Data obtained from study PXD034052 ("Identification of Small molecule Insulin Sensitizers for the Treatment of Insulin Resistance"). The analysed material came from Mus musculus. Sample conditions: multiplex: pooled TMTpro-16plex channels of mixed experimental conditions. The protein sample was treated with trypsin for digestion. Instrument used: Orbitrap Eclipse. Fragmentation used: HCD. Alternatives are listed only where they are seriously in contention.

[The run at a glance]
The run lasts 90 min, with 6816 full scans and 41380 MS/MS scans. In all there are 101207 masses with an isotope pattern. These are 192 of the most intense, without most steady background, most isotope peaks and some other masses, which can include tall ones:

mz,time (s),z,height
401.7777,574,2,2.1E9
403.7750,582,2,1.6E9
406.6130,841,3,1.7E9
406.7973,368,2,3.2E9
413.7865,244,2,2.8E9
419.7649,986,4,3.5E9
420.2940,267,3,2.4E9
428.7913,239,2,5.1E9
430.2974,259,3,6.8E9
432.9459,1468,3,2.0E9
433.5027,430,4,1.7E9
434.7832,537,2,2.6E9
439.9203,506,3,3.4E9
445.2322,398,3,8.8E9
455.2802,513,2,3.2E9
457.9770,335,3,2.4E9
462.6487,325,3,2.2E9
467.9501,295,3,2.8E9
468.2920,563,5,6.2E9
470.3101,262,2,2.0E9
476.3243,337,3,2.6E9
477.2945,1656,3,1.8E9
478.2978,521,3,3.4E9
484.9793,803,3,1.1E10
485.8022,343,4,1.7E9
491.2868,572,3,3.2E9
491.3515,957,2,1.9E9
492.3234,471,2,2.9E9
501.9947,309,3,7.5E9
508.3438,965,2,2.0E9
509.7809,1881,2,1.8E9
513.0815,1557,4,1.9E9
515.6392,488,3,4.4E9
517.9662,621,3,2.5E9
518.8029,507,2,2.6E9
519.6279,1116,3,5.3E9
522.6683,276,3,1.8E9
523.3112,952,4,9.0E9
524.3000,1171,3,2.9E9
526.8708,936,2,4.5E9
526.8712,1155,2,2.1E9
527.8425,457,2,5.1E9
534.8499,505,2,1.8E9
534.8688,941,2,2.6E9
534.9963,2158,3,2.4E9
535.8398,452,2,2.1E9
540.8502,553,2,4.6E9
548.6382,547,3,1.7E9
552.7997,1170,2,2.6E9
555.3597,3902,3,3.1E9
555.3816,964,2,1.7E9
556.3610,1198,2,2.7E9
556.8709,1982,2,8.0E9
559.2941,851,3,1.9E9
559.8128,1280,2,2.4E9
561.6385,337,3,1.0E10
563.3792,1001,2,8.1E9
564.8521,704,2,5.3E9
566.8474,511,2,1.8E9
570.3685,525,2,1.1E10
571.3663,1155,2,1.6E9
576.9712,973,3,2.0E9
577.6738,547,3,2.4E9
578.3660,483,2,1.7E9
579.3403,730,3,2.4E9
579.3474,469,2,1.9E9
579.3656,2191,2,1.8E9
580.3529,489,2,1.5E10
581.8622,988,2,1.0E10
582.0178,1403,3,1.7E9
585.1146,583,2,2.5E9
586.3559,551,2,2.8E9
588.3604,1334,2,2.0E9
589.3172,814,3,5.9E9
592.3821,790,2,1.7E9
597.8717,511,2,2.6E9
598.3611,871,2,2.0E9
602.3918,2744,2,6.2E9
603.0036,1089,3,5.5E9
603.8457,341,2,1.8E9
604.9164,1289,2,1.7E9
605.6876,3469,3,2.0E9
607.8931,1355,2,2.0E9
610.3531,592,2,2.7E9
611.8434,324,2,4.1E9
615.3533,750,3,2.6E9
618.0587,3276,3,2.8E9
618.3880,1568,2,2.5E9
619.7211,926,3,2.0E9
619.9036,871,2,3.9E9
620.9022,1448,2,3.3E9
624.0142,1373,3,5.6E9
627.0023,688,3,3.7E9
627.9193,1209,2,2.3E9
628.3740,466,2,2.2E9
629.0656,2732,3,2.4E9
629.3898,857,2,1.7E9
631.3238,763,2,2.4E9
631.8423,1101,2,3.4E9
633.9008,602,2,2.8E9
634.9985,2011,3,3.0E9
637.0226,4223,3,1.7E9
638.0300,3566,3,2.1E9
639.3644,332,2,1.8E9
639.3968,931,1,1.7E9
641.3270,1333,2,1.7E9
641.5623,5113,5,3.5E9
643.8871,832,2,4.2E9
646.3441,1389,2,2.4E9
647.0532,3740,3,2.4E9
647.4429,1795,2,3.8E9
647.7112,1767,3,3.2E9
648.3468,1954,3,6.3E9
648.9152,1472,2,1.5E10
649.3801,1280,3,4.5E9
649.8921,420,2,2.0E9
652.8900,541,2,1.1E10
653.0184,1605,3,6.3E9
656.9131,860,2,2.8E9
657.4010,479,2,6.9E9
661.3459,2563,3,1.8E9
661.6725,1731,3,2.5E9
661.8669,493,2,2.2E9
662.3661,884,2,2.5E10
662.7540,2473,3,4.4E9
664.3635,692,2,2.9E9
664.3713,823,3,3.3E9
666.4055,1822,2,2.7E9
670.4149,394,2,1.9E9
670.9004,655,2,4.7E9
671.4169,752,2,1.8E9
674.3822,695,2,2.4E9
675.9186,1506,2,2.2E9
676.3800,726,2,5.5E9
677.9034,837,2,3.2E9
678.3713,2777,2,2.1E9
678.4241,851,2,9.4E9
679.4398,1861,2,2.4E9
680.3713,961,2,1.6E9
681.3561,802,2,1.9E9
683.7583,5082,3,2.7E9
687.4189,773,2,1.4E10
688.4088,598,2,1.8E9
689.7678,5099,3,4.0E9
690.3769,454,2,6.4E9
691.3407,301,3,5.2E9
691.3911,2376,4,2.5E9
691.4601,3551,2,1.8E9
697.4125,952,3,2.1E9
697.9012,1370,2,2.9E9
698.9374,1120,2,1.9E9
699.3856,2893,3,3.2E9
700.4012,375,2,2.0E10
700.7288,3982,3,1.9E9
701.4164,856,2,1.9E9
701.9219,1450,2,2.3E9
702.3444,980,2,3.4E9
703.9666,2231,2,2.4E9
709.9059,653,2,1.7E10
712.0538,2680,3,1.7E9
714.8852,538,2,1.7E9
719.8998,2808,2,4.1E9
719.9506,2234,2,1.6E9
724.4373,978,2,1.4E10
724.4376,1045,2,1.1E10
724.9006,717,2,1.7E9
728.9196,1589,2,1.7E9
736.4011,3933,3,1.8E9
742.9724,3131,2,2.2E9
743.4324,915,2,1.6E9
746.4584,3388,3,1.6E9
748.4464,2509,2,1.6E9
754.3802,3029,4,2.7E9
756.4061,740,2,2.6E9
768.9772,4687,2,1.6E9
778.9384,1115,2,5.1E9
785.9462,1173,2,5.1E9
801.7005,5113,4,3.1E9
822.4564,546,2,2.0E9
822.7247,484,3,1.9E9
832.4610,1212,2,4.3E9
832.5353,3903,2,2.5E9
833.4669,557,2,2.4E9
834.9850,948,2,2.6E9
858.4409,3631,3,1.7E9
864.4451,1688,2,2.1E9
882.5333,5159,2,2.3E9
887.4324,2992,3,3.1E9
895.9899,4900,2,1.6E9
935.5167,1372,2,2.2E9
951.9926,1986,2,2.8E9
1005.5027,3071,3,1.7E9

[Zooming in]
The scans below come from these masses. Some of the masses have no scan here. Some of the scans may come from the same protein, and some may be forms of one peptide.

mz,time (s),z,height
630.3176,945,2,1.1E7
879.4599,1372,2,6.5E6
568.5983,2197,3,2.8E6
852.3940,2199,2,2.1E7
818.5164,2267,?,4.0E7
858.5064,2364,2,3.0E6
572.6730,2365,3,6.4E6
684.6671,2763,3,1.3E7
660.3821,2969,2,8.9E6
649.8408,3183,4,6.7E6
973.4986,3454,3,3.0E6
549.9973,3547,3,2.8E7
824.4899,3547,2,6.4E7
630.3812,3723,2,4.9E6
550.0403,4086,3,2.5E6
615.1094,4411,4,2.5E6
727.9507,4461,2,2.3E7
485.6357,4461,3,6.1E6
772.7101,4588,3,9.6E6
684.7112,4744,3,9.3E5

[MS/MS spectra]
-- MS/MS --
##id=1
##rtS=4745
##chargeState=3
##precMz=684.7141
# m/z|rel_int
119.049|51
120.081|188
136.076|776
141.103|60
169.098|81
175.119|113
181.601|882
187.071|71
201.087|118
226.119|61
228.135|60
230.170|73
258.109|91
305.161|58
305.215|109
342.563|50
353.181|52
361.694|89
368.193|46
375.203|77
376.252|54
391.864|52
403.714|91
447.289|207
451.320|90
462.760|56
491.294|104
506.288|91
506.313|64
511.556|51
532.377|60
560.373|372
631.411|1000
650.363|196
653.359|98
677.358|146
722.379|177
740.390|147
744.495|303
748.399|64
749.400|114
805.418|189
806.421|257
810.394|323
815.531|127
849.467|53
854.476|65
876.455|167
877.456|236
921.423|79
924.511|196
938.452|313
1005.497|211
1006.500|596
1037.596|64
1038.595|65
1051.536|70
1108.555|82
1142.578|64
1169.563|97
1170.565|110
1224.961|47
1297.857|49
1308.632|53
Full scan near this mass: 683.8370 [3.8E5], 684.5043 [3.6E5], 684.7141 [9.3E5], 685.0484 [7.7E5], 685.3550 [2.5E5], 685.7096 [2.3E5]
Possible sequences:
1. [+304.2071]-AALALAEGLQC[+57.0215]GSALFR | 99%
Ion assignments: 120.081 (Imm-F), 175.119 (y1+), 258.109 (int(AEG)), 305.161 (y2-NH3+), 305.215 (tag ion), 376.252 (b1+), 447.289 (b2+), 506.313 (y4+), 532.377 (a3+), 560.373 (b3+), 631.411 (b4+), 650.363 (y6+), 744.495 (b5+), 810.394 (y7+), 815.531 (b6+), 921.423 (y8-NH3+), 938.452 (y8+), 1051.536 (y9+), 1108.555 (y10+), 1308.632 (y12+)

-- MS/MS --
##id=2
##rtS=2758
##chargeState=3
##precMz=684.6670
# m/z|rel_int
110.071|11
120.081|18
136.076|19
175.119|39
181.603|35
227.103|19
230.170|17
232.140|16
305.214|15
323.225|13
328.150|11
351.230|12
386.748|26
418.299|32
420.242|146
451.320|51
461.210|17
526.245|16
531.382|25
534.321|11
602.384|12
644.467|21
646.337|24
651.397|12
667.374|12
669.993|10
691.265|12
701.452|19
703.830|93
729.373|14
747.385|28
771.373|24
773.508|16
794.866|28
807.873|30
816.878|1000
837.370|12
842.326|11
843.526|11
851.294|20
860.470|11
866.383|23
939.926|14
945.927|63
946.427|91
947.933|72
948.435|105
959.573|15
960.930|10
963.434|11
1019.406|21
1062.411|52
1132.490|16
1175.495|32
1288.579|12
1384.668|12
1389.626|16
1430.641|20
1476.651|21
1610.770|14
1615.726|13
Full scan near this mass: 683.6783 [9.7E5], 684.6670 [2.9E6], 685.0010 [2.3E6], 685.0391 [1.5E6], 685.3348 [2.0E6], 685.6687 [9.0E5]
Possible sequences:
1. [+304.2071]-LLLEADELC[+57.0215]DDGGDGR | 90%
Ion assignments: 175.119 (y1+), 232.140 (y2+), 305.214 (tag ion), 418.299 (b1+), 461.210 (y5+), 531.382 (b2+), 644.467 (b3+), 691.265 (y7+), 773.508 (b4+), 851.294 (y8+), 959.573 (b6+)

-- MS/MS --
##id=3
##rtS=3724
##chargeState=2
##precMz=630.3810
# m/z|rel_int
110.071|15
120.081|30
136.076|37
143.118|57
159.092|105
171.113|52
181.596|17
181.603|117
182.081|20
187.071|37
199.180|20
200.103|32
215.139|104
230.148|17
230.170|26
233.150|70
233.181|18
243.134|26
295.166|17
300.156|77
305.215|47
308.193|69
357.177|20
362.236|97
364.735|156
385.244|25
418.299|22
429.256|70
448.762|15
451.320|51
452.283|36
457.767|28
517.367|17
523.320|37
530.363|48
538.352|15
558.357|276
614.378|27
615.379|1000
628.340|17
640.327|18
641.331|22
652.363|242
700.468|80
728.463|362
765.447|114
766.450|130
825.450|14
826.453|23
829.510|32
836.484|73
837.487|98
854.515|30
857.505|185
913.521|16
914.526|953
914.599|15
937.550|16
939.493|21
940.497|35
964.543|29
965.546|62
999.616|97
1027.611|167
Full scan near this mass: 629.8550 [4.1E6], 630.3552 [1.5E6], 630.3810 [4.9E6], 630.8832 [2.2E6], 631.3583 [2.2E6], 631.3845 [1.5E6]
Possible sequences:
1. [+304.2071]-GPVGLEGLLT | 99%
Ion assignments: 143.118 (int(GL-CO)), 171.113 (int(GL)), 187.071 (int(EG)), 215.139 (y2-H2O+), 233.150 (y2+), 243.134 (int(LE)), 300.156 (int(GLE)), 305.215 (tag ion), 357.177 (int(GLEG)), 362.236 (b1+), 385.244 (y4-H2O+), 530.363 (a3+), 558.357 (b3+), 615.379 (b4+), 700.468 (a5+), 728.463 (b5+), 829.510 (a6+), 857.505 (b6+), 914.526 (b7+), 999.616 (a8+), 1027.611 (b8+)

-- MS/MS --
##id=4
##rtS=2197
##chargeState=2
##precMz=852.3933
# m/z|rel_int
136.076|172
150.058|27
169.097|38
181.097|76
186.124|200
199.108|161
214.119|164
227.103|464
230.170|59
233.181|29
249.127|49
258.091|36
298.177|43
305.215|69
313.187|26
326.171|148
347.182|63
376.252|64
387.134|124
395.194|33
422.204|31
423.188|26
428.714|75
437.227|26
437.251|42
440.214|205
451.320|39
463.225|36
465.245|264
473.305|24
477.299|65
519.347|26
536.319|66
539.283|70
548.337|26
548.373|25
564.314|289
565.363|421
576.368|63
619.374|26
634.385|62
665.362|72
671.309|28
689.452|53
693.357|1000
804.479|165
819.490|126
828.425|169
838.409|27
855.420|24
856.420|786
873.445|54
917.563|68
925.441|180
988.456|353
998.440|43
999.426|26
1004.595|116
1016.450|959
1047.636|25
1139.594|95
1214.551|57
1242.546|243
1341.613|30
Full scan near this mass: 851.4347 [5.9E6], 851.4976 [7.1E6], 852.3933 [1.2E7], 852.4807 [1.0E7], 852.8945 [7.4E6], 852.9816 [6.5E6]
Possible sequences:
1. [+304.2071]-C[+57.0215]VEYC[+57.0215]PEVNVM | 99%
Ion assignments: 136.076 (Imm-Y), 150.058 (y1+), 186.124 (int(VN-CO)), 199.108 (int(PE-CO)), 214.119 (int(VN)), 227.103 (int(PE)), 249.127 (y2+), 258.091 (int(C[+57.0215]P)), 305.215 (tag ion), 313.187 (int(VNV)), 326.171 (int(PEV)), 387.134 (int(C[+57.0215]PE)), 437.251 (a1+), 440.214 (int(PEVN)), 465.245 (b1+), 536.319 (a2+), 539.283 (int(PEVNV)), 564.314 (b2+), 665.362 (a3+), 671.309 (y6-NH3+), 693.357 (b3+), 828.425 (a4+), 838.409 (b4-H2O+), 856.420 (b4+), 988.456 (a5+), 998.440 (b5-H2O+), 1016.450 (b5+), 1214.551 (a7+), 1242.546 (b7+), 1341.613 (b8+)

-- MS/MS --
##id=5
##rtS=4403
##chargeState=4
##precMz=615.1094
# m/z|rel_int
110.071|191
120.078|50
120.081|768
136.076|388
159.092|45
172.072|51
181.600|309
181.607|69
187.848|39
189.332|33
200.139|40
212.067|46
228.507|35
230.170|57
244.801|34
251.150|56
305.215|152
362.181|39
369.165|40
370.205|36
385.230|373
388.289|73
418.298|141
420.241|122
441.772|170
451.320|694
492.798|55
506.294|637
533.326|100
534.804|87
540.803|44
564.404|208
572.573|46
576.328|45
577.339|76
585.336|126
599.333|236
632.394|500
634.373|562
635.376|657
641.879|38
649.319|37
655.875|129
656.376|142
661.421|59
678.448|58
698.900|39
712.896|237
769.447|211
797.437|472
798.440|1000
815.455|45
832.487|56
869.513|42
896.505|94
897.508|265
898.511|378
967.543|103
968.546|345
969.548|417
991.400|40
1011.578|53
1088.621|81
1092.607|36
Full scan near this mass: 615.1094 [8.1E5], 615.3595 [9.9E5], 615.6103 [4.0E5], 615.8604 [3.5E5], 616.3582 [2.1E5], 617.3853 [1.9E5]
Possible sequences:
1. [+304.2071]-DLVHLEWLNLAGNNLK[+304.2071] | 99%
Ion assignments: 110.071 (Imm-H), 159.092 (Imm-W), 305.215 (tag ion), 385.230 (b4++), 420.241 (b1+), 441.772 (b5++), 451.320 (y1+), 506.294 (b6++), 533.326 (b2+), 564.404 (y2+), 599.333 (b7++), 632.394 (b3+), 655.875 (b8++), 656.376 (b8++ M+1), 661.421 (y3-NH3+), 678.448 (y3+), 712.896 (b9++), 769.447 (b4+), 832.487 (y5-NH3+), 1011.578 (b6+)

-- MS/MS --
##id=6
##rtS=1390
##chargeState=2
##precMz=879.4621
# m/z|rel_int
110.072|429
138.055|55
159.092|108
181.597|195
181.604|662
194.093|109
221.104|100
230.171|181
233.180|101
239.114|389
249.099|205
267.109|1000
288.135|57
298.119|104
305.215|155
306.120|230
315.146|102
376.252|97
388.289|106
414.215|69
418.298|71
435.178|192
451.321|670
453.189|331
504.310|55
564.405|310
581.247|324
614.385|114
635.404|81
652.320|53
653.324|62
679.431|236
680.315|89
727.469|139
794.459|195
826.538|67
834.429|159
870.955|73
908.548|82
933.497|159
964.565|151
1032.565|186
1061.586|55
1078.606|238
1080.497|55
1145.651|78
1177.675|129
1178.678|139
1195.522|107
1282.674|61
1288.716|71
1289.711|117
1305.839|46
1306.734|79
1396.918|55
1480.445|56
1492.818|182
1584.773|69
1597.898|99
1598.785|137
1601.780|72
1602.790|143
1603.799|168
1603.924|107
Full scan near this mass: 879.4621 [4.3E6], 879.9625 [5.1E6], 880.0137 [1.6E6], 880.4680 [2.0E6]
Possible sequences:
1. HEWQVNGLDDIK[+304.2071] | 99%
Ion assignments: 110.072 (Imm-H), 159.092 (Imm-W), 239.114 (a2+), 249.099 (b2-H2O+), 267.109 (b2+), 305.215 (tag ion), 315.146 (int(WQ)), 414.215 (int(WQV)), 435.178 (b3-H2O+), 451.321 (y1+), 453.189 (b3+), 564.405 (y2+), 581.247 (b4+), 652.320 (a5+), 679.431 (y3+), 680.315 (b5+), 794.459 (y4+), 870.955 (precursor-NH3++), 964.565 (y6+), 1061.586 (y7-NH3+), 1078.606 (y7+), 1177.675 (y8+), 1178.678 (y8+ M+1), 1288.716 (y9-NH3+)

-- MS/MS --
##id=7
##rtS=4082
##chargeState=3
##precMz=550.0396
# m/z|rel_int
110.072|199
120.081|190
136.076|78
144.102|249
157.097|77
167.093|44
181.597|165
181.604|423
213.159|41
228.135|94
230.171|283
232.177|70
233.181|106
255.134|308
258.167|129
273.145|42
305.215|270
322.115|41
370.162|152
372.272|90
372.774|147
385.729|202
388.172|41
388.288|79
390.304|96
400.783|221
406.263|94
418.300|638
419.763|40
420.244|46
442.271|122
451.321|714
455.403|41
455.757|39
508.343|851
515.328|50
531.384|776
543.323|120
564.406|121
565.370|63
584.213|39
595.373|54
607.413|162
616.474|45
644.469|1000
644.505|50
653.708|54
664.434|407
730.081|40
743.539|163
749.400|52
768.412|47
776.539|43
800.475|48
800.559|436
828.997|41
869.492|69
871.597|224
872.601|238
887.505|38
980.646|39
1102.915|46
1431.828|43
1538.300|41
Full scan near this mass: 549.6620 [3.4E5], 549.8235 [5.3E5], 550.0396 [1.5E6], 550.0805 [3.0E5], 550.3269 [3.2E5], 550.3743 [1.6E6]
Possible sequences:
1. [+304.2071]-LIIVGALGVGK[+304.2071] | 99%
Ion assignments: 157.097 (int(VG)), 213.159 (int(IV)), 228.135 (int(VGA)), 305.215 (tag ion), 390.304 (a1+), 418.300 (b1+), 451.321 (y1+), 508.343 (y2+), 531.384 (b2+), 607.413 (y3+), 616.474 (a3+), 644.469 (b3+), 664.434 (y4+), 743.539 (b4+), 800.559 (b5+), 871.597 (b6+), 872.601 (b6+ M+1)

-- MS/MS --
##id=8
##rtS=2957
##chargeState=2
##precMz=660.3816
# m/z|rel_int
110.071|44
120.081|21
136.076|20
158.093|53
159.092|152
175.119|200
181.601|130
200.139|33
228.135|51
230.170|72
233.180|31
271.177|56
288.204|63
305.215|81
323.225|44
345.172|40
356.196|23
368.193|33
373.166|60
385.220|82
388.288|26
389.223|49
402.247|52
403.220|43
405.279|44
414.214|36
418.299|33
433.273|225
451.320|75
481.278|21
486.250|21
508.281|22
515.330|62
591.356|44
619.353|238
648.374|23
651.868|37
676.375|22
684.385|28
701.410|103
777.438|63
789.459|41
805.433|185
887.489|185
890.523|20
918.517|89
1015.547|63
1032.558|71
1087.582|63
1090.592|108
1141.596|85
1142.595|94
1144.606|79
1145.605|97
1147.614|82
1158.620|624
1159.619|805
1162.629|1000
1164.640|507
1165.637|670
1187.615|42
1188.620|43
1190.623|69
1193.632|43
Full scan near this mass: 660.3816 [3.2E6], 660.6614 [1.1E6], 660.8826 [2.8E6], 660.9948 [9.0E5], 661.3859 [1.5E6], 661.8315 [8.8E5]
Possible sequences:
1. [+304.2071]-QWWLNLR | 99%
Ion assignments: 158.093 (y1-NH3+), 159.092 (Imm-W), 175.119 (y1+), 271.177 (y2-NH3+), 288.204 (y2+), 305.215 (tag ion), 385.220 (y3-NH3+), 402.247 (y3+), 405.279 (a1+), 414.214 (int(WLN)), 433.273 (b1+), 486.250 (int(WWL)), 515.330 (y4+), 591.356 (a2+), 619.353 (b2+), 651.868 (precursor-NH3++), 684.385 (y5-NH3+), 701.410 (y5+), 777.438 (a3+), 805.433 (b3+), 887.489 (y6+), 890.523 (a4+), 918.517 (b4+), 1032.558 (b5+)

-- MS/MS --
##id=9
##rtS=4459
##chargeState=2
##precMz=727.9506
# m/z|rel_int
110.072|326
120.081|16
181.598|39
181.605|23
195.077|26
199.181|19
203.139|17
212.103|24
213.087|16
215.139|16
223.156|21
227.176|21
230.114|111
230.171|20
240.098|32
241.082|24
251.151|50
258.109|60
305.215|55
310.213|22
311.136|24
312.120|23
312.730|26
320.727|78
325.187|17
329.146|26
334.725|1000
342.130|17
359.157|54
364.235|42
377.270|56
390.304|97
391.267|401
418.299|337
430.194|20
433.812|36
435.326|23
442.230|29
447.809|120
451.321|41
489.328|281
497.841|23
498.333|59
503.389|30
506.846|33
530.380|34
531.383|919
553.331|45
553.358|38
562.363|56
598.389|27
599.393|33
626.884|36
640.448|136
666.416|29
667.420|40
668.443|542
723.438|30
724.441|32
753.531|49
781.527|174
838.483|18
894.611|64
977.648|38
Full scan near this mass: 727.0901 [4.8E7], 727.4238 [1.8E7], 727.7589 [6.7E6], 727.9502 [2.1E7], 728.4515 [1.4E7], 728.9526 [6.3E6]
Possible sequences:
1. [+304.2071]-ILHLLTQEAL | 99%
Ion assignments: 110.072 (Imm-H), 199.181 (int(LL-CO)), 203.139 (y2+), 212.103 (int(TQ-H2O)), 215.139 (int(LT)), 223.156 (int(LH-CO)), 227.176 (int(LL)), 230.114 (int(TQ)), 240.098 (int(QE-H2O)), 251.151 (int(LH)), 258.109 (int(QE)), 305.215 (tag ion), 311.136 (int(QEA-H2O)), 329.146 (int(QEA)), 359.157 (int(TQE)), 364.235 (int(LHL)), 390.304 (a1+), 418.299 (b1+), 430.194 (int(TQEA)), 442.230 (y4-H2O+), 447.809 (b5++), 489.328 (b6-H2O++), 498.333 (b6++), 503.389 (a2+), 531.383 (b2+), 553.358 (b7-H2O++), 562.363 (b7++), 626.884 (b8++), 640.448 (a3+), 668.443 (b3+), 753.531 (a4+), 781.527 (b4+), 894.611 (b5+), 977.648 (b6-H2O+)

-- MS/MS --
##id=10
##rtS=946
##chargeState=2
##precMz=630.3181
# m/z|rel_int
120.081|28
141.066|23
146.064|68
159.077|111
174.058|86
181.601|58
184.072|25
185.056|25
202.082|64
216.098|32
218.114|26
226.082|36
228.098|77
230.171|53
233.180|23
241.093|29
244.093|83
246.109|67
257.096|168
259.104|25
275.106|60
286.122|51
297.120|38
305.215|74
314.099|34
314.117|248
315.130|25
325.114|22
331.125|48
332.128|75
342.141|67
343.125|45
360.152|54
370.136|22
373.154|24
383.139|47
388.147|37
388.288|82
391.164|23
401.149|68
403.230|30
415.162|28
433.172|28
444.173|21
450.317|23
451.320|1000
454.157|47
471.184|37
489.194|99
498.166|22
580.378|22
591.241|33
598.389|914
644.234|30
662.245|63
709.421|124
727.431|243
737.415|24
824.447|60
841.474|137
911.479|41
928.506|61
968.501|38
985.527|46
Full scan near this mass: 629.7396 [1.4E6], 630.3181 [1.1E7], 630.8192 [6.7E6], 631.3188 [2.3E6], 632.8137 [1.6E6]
Possible sequences:
1. [+42.0106]-MTGSNEFK[+304.2071] | 99%
Ion assignments: 120.081 (Imm-F), 141.066 (int(TG-H2O)), 146.064 (a1+), 159.077 (int(TG)), 174.058 (b1+), 184.072 (int(SN-H2O)), 202.082 (int(SN)), 216.098 (int(NE-CO)), 226.082 (int(NE-H2O)), 228.098 (int(TGS-H2O)), 241.093 (int(GSN-H2O)), 244.093 (int(NE)), 246.109 (int(TGS)), 257.096 (b2-H2O+), 259.104 (int(GSN)), 275.106 (b2+), 305.215 (tag ion), 314.117 (b3-H2O+), 331.125 (int(SNE)), 332.128 (b3+), 360.152 (int(TGSN)), 373.154 (int(NEF-H2O)), 388.147 (int(GSNE)), 391.164 (int(NEF)), 401.149 (b4-H2O+), 451.320 (y1+), 580.378 (y2-H2O+), 598.389 (y2+), 644.234 (b6-H2O+), 662.245 (b6+), 709.421 (y3-H2O+), 727.431 (y3+), 824.447 (y4-NH3+), 841.474 (y4+), 911.479 (y5-NH3+), 928.506 (y5+), 968.501 (y6-NH3+), 985.527 (y6+)

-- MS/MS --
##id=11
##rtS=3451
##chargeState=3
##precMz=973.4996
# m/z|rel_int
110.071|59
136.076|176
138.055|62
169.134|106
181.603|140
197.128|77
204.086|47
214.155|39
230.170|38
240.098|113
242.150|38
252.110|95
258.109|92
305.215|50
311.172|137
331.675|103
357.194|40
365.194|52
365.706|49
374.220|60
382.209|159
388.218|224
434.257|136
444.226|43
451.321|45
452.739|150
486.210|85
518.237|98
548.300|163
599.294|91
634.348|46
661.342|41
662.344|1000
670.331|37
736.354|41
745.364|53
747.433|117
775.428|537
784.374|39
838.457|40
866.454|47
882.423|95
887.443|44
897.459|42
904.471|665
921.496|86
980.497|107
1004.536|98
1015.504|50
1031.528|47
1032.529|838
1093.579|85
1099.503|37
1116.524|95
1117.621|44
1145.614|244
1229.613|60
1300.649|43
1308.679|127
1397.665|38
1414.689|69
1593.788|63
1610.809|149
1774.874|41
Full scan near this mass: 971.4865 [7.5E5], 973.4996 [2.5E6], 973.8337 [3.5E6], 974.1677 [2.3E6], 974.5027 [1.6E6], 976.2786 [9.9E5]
Possible sequences:
1. [+304.2071]-ENNIEQIYPVNAISFHNIHNTF | 99%
Ion assignments: 110.071 (Imm-H), 136.076 (Imm-Y), 169.134 (int(PV-CO)), 197.128 (int(PV)), 214.155 (int(QI-CO)), 240.098 (int(EQ-H2O)), 242.150 (int(QI)), 252.110 (int(HN)), 258.109 (int(EQ)), 305.215 (tag ion), 311.172 (int(PVN)), 365.194 (int(HNI)), 382.209 (int(PVNA)), 434.257 (b1+), 486.210 (int(SFHN)), 518.237 (y4+), 548.300 (b2+), 634.348 (a3+), 662.344 (b3+), 745.364 (y6+), 747.433 (a4+), 775.428 (b4+), 882.423 (y7+), 887.443 (y15++), 904.471 (b5+), 1004.536 (a6+), 1015.504 (b6-NH3+), 1032.529 (b6+), 1099.503 (y9-NH3+), 1116.524 (y9+), 1117.621 (a7+), 1145.614 (b7+), 1229.613 (y10+), 1300.649 (y11+), 1308.679 (b8+), 1397.665 (y12-NH3+), 1414.689 (y12+), 1593.788 (y14-NH3+), 1610.809 (y14+)

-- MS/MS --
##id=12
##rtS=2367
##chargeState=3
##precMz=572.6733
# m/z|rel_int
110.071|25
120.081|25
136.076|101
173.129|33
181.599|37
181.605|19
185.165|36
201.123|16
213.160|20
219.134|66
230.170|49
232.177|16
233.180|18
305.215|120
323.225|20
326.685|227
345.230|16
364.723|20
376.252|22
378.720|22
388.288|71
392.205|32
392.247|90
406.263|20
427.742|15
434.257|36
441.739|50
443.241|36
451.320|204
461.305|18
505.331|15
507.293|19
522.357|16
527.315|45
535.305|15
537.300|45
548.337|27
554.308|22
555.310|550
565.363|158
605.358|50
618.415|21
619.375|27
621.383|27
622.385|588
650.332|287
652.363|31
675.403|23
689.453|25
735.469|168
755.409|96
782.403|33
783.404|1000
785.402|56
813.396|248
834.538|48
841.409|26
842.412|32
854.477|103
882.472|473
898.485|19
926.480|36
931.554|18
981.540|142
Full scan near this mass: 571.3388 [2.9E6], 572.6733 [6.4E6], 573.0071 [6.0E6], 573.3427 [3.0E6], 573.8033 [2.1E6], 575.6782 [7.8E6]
Possible sequences:
1. [+304.2071]-SYPMVVLGNK[+304.2071] | 99%
Ion assignments: 136.076 (Imm-Y), 185.165 (int(VL-CO)), 213.160 (int(VL)), 305.215 (tag ion), 392.247 (b1+), 451.320 (y1+), 527.315 (a2+), 537.300 (b2-H2O+), 548.337 (y2-NH3+), 555.310 (b2+), 565.363 (y2+), 605.358 (y3-NH3+), 622.385 (y3+), 652.363 (b3+), 735.469 (y4+), 755.409 (a4+), 783.404 (b4+), 834.538 (y5+), 854.477 (a5+), 882.472 (b5+), 981.540 (b6+)

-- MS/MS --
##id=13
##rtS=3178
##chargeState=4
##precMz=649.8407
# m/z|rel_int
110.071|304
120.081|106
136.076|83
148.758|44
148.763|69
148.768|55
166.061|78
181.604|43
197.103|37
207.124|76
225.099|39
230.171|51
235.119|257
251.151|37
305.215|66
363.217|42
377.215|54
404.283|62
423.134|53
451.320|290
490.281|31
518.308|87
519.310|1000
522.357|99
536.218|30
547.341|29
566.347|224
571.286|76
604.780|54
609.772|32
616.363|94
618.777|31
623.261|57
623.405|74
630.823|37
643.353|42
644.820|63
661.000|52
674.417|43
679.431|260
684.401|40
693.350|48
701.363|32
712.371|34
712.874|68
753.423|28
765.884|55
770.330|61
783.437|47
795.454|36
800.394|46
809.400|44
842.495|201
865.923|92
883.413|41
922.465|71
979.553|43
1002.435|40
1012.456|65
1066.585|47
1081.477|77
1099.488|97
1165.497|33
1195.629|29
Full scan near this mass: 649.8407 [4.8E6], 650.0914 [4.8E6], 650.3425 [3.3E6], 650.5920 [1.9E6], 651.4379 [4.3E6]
Possible sequences:
1. [+304.2071]-VDPHLC[+57.0215]DFLESHYLDK[+304.2071] | 99%
Ion assignments: 110.071 (Imm-H), 120.081 (Imm-F), 136.076 (Imm-Y), 197.103 (int(SH-CO)), 207.124 (int(PH-CO)), 225.099 (int(SH)), 235.119 (int(PH)), 251.151 (int(HL)), 305.215 (tag ion), 377.215 (b4++), 404.283 (b1+), 423.134 (int(C[+57.0215]DF)), 451.320 (y1+), 490.281 (y5++), 519.310 (b2+), 536.218 (int(LC[+57.0215]DF)), 566.347 (y2+), 571.286 (b7++), 616.363 (b3+), 623.261 (int(PHLC[+57.0215]D)), 644.820 (b8++), 661.000 (y13+++), 679.431 (y3+), 693.350 (y14+++), 701.363 (b9++), 753.423 (b4+), 765.884 (b10++), 770.330 (int(PHLC[+57.0215]DF)), 800.394 (b11-H2O++), 809.400 (b11++), 842.495 (y4+), 865.923 (y11++), 922.465 (y12++), 979.553 (y5+), 1066.585 (y6+), 1195.629 (y7+)

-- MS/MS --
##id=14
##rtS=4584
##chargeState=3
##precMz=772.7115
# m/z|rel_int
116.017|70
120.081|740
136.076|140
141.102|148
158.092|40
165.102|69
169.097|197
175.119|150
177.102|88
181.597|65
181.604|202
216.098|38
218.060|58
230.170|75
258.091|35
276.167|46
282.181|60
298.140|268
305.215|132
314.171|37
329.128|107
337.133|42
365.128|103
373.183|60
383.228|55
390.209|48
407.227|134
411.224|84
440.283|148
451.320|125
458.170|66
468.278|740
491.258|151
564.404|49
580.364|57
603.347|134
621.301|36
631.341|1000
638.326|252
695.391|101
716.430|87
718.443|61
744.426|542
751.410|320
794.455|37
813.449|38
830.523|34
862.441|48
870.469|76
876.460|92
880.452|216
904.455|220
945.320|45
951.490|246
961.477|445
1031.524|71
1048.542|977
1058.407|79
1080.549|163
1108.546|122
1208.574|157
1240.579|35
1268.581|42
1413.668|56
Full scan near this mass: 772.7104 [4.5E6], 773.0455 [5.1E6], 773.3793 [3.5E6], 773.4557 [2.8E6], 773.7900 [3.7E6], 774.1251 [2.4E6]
Possible sequences:
1. [+304.2071]-YYLC[+57.0215]GFC[+57.0215]PAELFTNTR | 99%
Ion assignments: 120.081 (Imm-F), 136.076 (Imm-Y), 141.102 (int(PA-CO)), 158.092 (y1-NH3+), 169.097 (int(PA)), 175.119 (y1+), 216.098 (int(TN)), 218.060 (int(C[+57.0215]G)), 258.091 (int(C[+57.0215]P)), 276.167 (y2+), 298.140 (int(PAE)), 305.215 (tag ion), 314.171 (int(AEL)), 329.128 (int(C[+57.0215]PA)), 365.128 (int(C[+57.0215]GF)), 373.183 (y3-NH3+), 390.209 (y3+), 411.224 (int(PAEL)), 440.283 (a1+), 458.170 (int(C[+57.0215]PAE)), 468.278 (b1+), 491.258 (y4+), 603.347 (a2+), 621.301 (y5-NH3+), 631.341 (b2+), 638.326 (y5+), 716.430 (a3+), 744.426 (b3+), 751.410 (y6+), 862.441 (y7-H2O+), 876.460 (a4+), 880.452 (y7+), 904.455 (b4+), 951.490 (y8+), 961.477 (b5+), 1031.524 (y9-NH3+), 1048.542 (y9+), 1080.549 (a6+), 1108.546 (b6+), 1208.574 (y10+), 1240.579 (a7+), 1268.581 (b7+)

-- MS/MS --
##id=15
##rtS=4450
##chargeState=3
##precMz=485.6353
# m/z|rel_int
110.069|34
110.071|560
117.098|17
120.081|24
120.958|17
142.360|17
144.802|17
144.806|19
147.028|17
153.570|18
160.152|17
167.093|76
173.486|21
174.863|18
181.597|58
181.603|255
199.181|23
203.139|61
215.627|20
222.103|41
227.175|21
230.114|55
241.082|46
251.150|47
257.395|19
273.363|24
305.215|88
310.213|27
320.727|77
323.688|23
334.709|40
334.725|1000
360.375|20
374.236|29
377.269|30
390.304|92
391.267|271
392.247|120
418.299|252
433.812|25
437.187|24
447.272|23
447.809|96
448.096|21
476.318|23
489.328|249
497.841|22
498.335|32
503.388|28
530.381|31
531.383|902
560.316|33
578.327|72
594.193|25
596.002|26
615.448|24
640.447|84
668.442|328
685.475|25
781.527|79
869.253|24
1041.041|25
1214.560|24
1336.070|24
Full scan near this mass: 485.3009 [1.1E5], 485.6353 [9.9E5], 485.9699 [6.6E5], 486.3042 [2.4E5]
Same neutral mass as scan 9, at another charge and at about the same time. Recurring here: that scan's b1+, b2+, b3+, b4+, b5++, b6++ and y2+.
Possible sequences:
1. [+304.2071]-ILHLLTQEAL | 99%
Ion assignments: 110.071 (Imm-H), 199.181 (int(LL-CO)), 203.139 (y2+), 227.175 (int(LL)), 230.114 (int(TQ)), 251.150 (int(LH)), 305.215 (tag ion), 334.725 (b3++), 390.304 (a1+), 391.267 (b4++), 418.299 (b1+), 447.809 (b5++), 489.328 (b6-H2O++), 498.335 (b6++), 503.388 (a2+), 531.383 (b2+), 640.447 (a3+), 668.442 (b3+), 781.527 (b4+)

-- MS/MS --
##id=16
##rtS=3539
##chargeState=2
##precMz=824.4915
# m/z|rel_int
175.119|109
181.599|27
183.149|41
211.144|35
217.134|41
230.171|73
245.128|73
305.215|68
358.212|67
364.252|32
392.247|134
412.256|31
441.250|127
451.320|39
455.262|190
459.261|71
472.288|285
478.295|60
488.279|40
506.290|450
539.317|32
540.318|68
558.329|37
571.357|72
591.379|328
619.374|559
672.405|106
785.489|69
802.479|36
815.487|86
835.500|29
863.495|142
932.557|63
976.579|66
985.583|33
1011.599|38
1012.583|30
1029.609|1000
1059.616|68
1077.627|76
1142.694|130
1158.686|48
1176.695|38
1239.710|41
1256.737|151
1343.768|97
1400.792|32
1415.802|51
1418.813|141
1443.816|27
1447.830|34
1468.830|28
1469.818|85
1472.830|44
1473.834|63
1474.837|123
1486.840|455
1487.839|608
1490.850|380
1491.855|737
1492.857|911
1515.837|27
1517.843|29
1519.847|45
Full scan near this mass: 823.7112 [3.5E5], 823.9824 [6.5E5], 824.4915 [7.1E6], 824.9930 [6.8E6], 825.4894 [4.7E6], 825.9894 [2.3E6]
Possible sequences:
1. [+304.2071]-SNIPFITVPLSR | 99%
Ion assignments: 175.119 (y1+), 183.149 (int(IP-CO)), 211.144 (int(IP)), 217.134 (int(PF-CO)), 245.128 (int(PF)), 305.215 (tag ion), 358.212 (y3-NH3+), 364.252 (a1+), 392.247 (b1+), 455.262 (y4-NH3+), 459.261 (int(PFIT)), 472.288 (y4+), 478.295 (a2+), 488.279 (b2-H2O+), 506.290 (b2+), 558.329 (int(PFITV)), 571.357 (y5+), 591.379 (a3+), 619.374 (b3+), 672.405 (y6+), 785.489 (y7+), 815.487 (precursor-H2O++), 835.500 (a5+), 863.495 (b5+), 932.557 (y8+), 976.579 (b6+), 1011.599 (y9-H2O+), 1012.583 (y9-NH3+), 1029.609 (y9+), 1059.616 (b7-H2O+), 1077.627 (b7+), 1142.694 (y10+), 1158.686 (b8-H2O+), 1176.695 (b8+), 1239.710 (y11-NH3+), 1256.737 (y11+)

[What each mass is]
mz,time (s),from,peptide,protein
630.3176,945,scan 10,[+42.0106]-MTGSNEFK[+304.2071],Bub3
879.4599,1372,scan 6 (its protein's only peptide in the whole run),HEWQVNGLDDIK[+304.2071],Cfl2 (rests on one peptide)
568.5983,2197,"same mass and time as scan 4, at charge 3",[+304.2071]-C[+57.0215]VEYC[+57.0215]PEVNVM,Bub3
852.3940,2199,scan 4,[+304.2071]-C[+57.0215]VEYC[+57.0215]PEVNVM,Bub3
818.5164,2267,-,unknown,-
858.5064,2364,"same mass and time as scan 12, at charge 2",[+304.2071]-SYPMVVLGNK[+304.2071],Rab7b
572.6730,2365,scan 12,[+304.2071]-SYPMVVLGNK[+304.2071],Rab7b
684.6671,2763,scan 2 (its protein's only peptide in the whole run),[+304.2071]-LLLEADELC[+57.0215]DDGGDGR,Zbtb22 (rests on one peptide)
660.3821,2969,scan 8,[+304.2071]-QWWLNLR,Pfkl
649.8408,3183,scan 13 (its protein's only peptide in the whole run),[+304.2071]-VDPHLC[+57.0215]DFLESHYLDK[+304.2071],a variant or close relative of Ftl1 (rests on one peptide)
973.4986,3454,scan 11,[+304.2071]-ENNIEQIYPVNAISFHNIHNTF,Bub3
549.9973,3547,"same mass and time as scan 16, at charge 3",[+304.2071]-SNIPFITVPLSR,Aldh18a1
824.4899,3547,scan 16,[+304.2071]-SNIPFITVPLSR,Aldh18a1
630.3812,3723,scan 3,[+304.2071]-GPVGLEGLLT,Aldh18a1
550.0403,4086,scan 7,[+304.2071]-LIIVGALGVGK[+304.2071],Rab7b
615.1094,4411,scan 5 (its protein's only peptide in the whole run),[+304.2071]-DLVHLEWLNLAGNNLK[+304.2071],Cep97 (rests on one peptide)
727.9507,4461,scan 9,[+304.2071]-ILHLLTQEAL,Aldh18a1
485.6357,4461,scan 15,[+304.2071]-ILHLLTQEAL,Aldh18a1
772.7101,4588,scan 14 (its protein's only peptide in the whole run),[+304.2071]-YYLC[+57.0215]GFC[+57.0215]PAELFTNTR,Luc7l3 (rests on one peptide)
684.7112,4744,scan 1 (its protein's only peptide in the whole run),[+304.2071]-AALALAEGLQC[+57.0215]GSALFR,Dohh (rests on one peptide)

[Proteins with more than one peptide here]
- Scans 3, 9, 15 and 16: 3 peptides of Delta-1-pyrroline-5-carboxylate synthase (Aldh18a1, Q9Z110). These scans cover residues 44-55, 515-524 and 750-759 of its 795 residues.
- Scans 4, 10 and 11: 3 peptides of Mitotic checkpoint protein BUB3 (Bub3, Q9WVA3). These scans cover residues 1-8, 101-111 and 228-249 of its 326 residues.
- Scans 7 and 12: 2 peptides of Ras-related protein Rab-7b (Rab7b, Q8VEA8). These scans cover residues 11-21 and 116-125 of its 199 residues.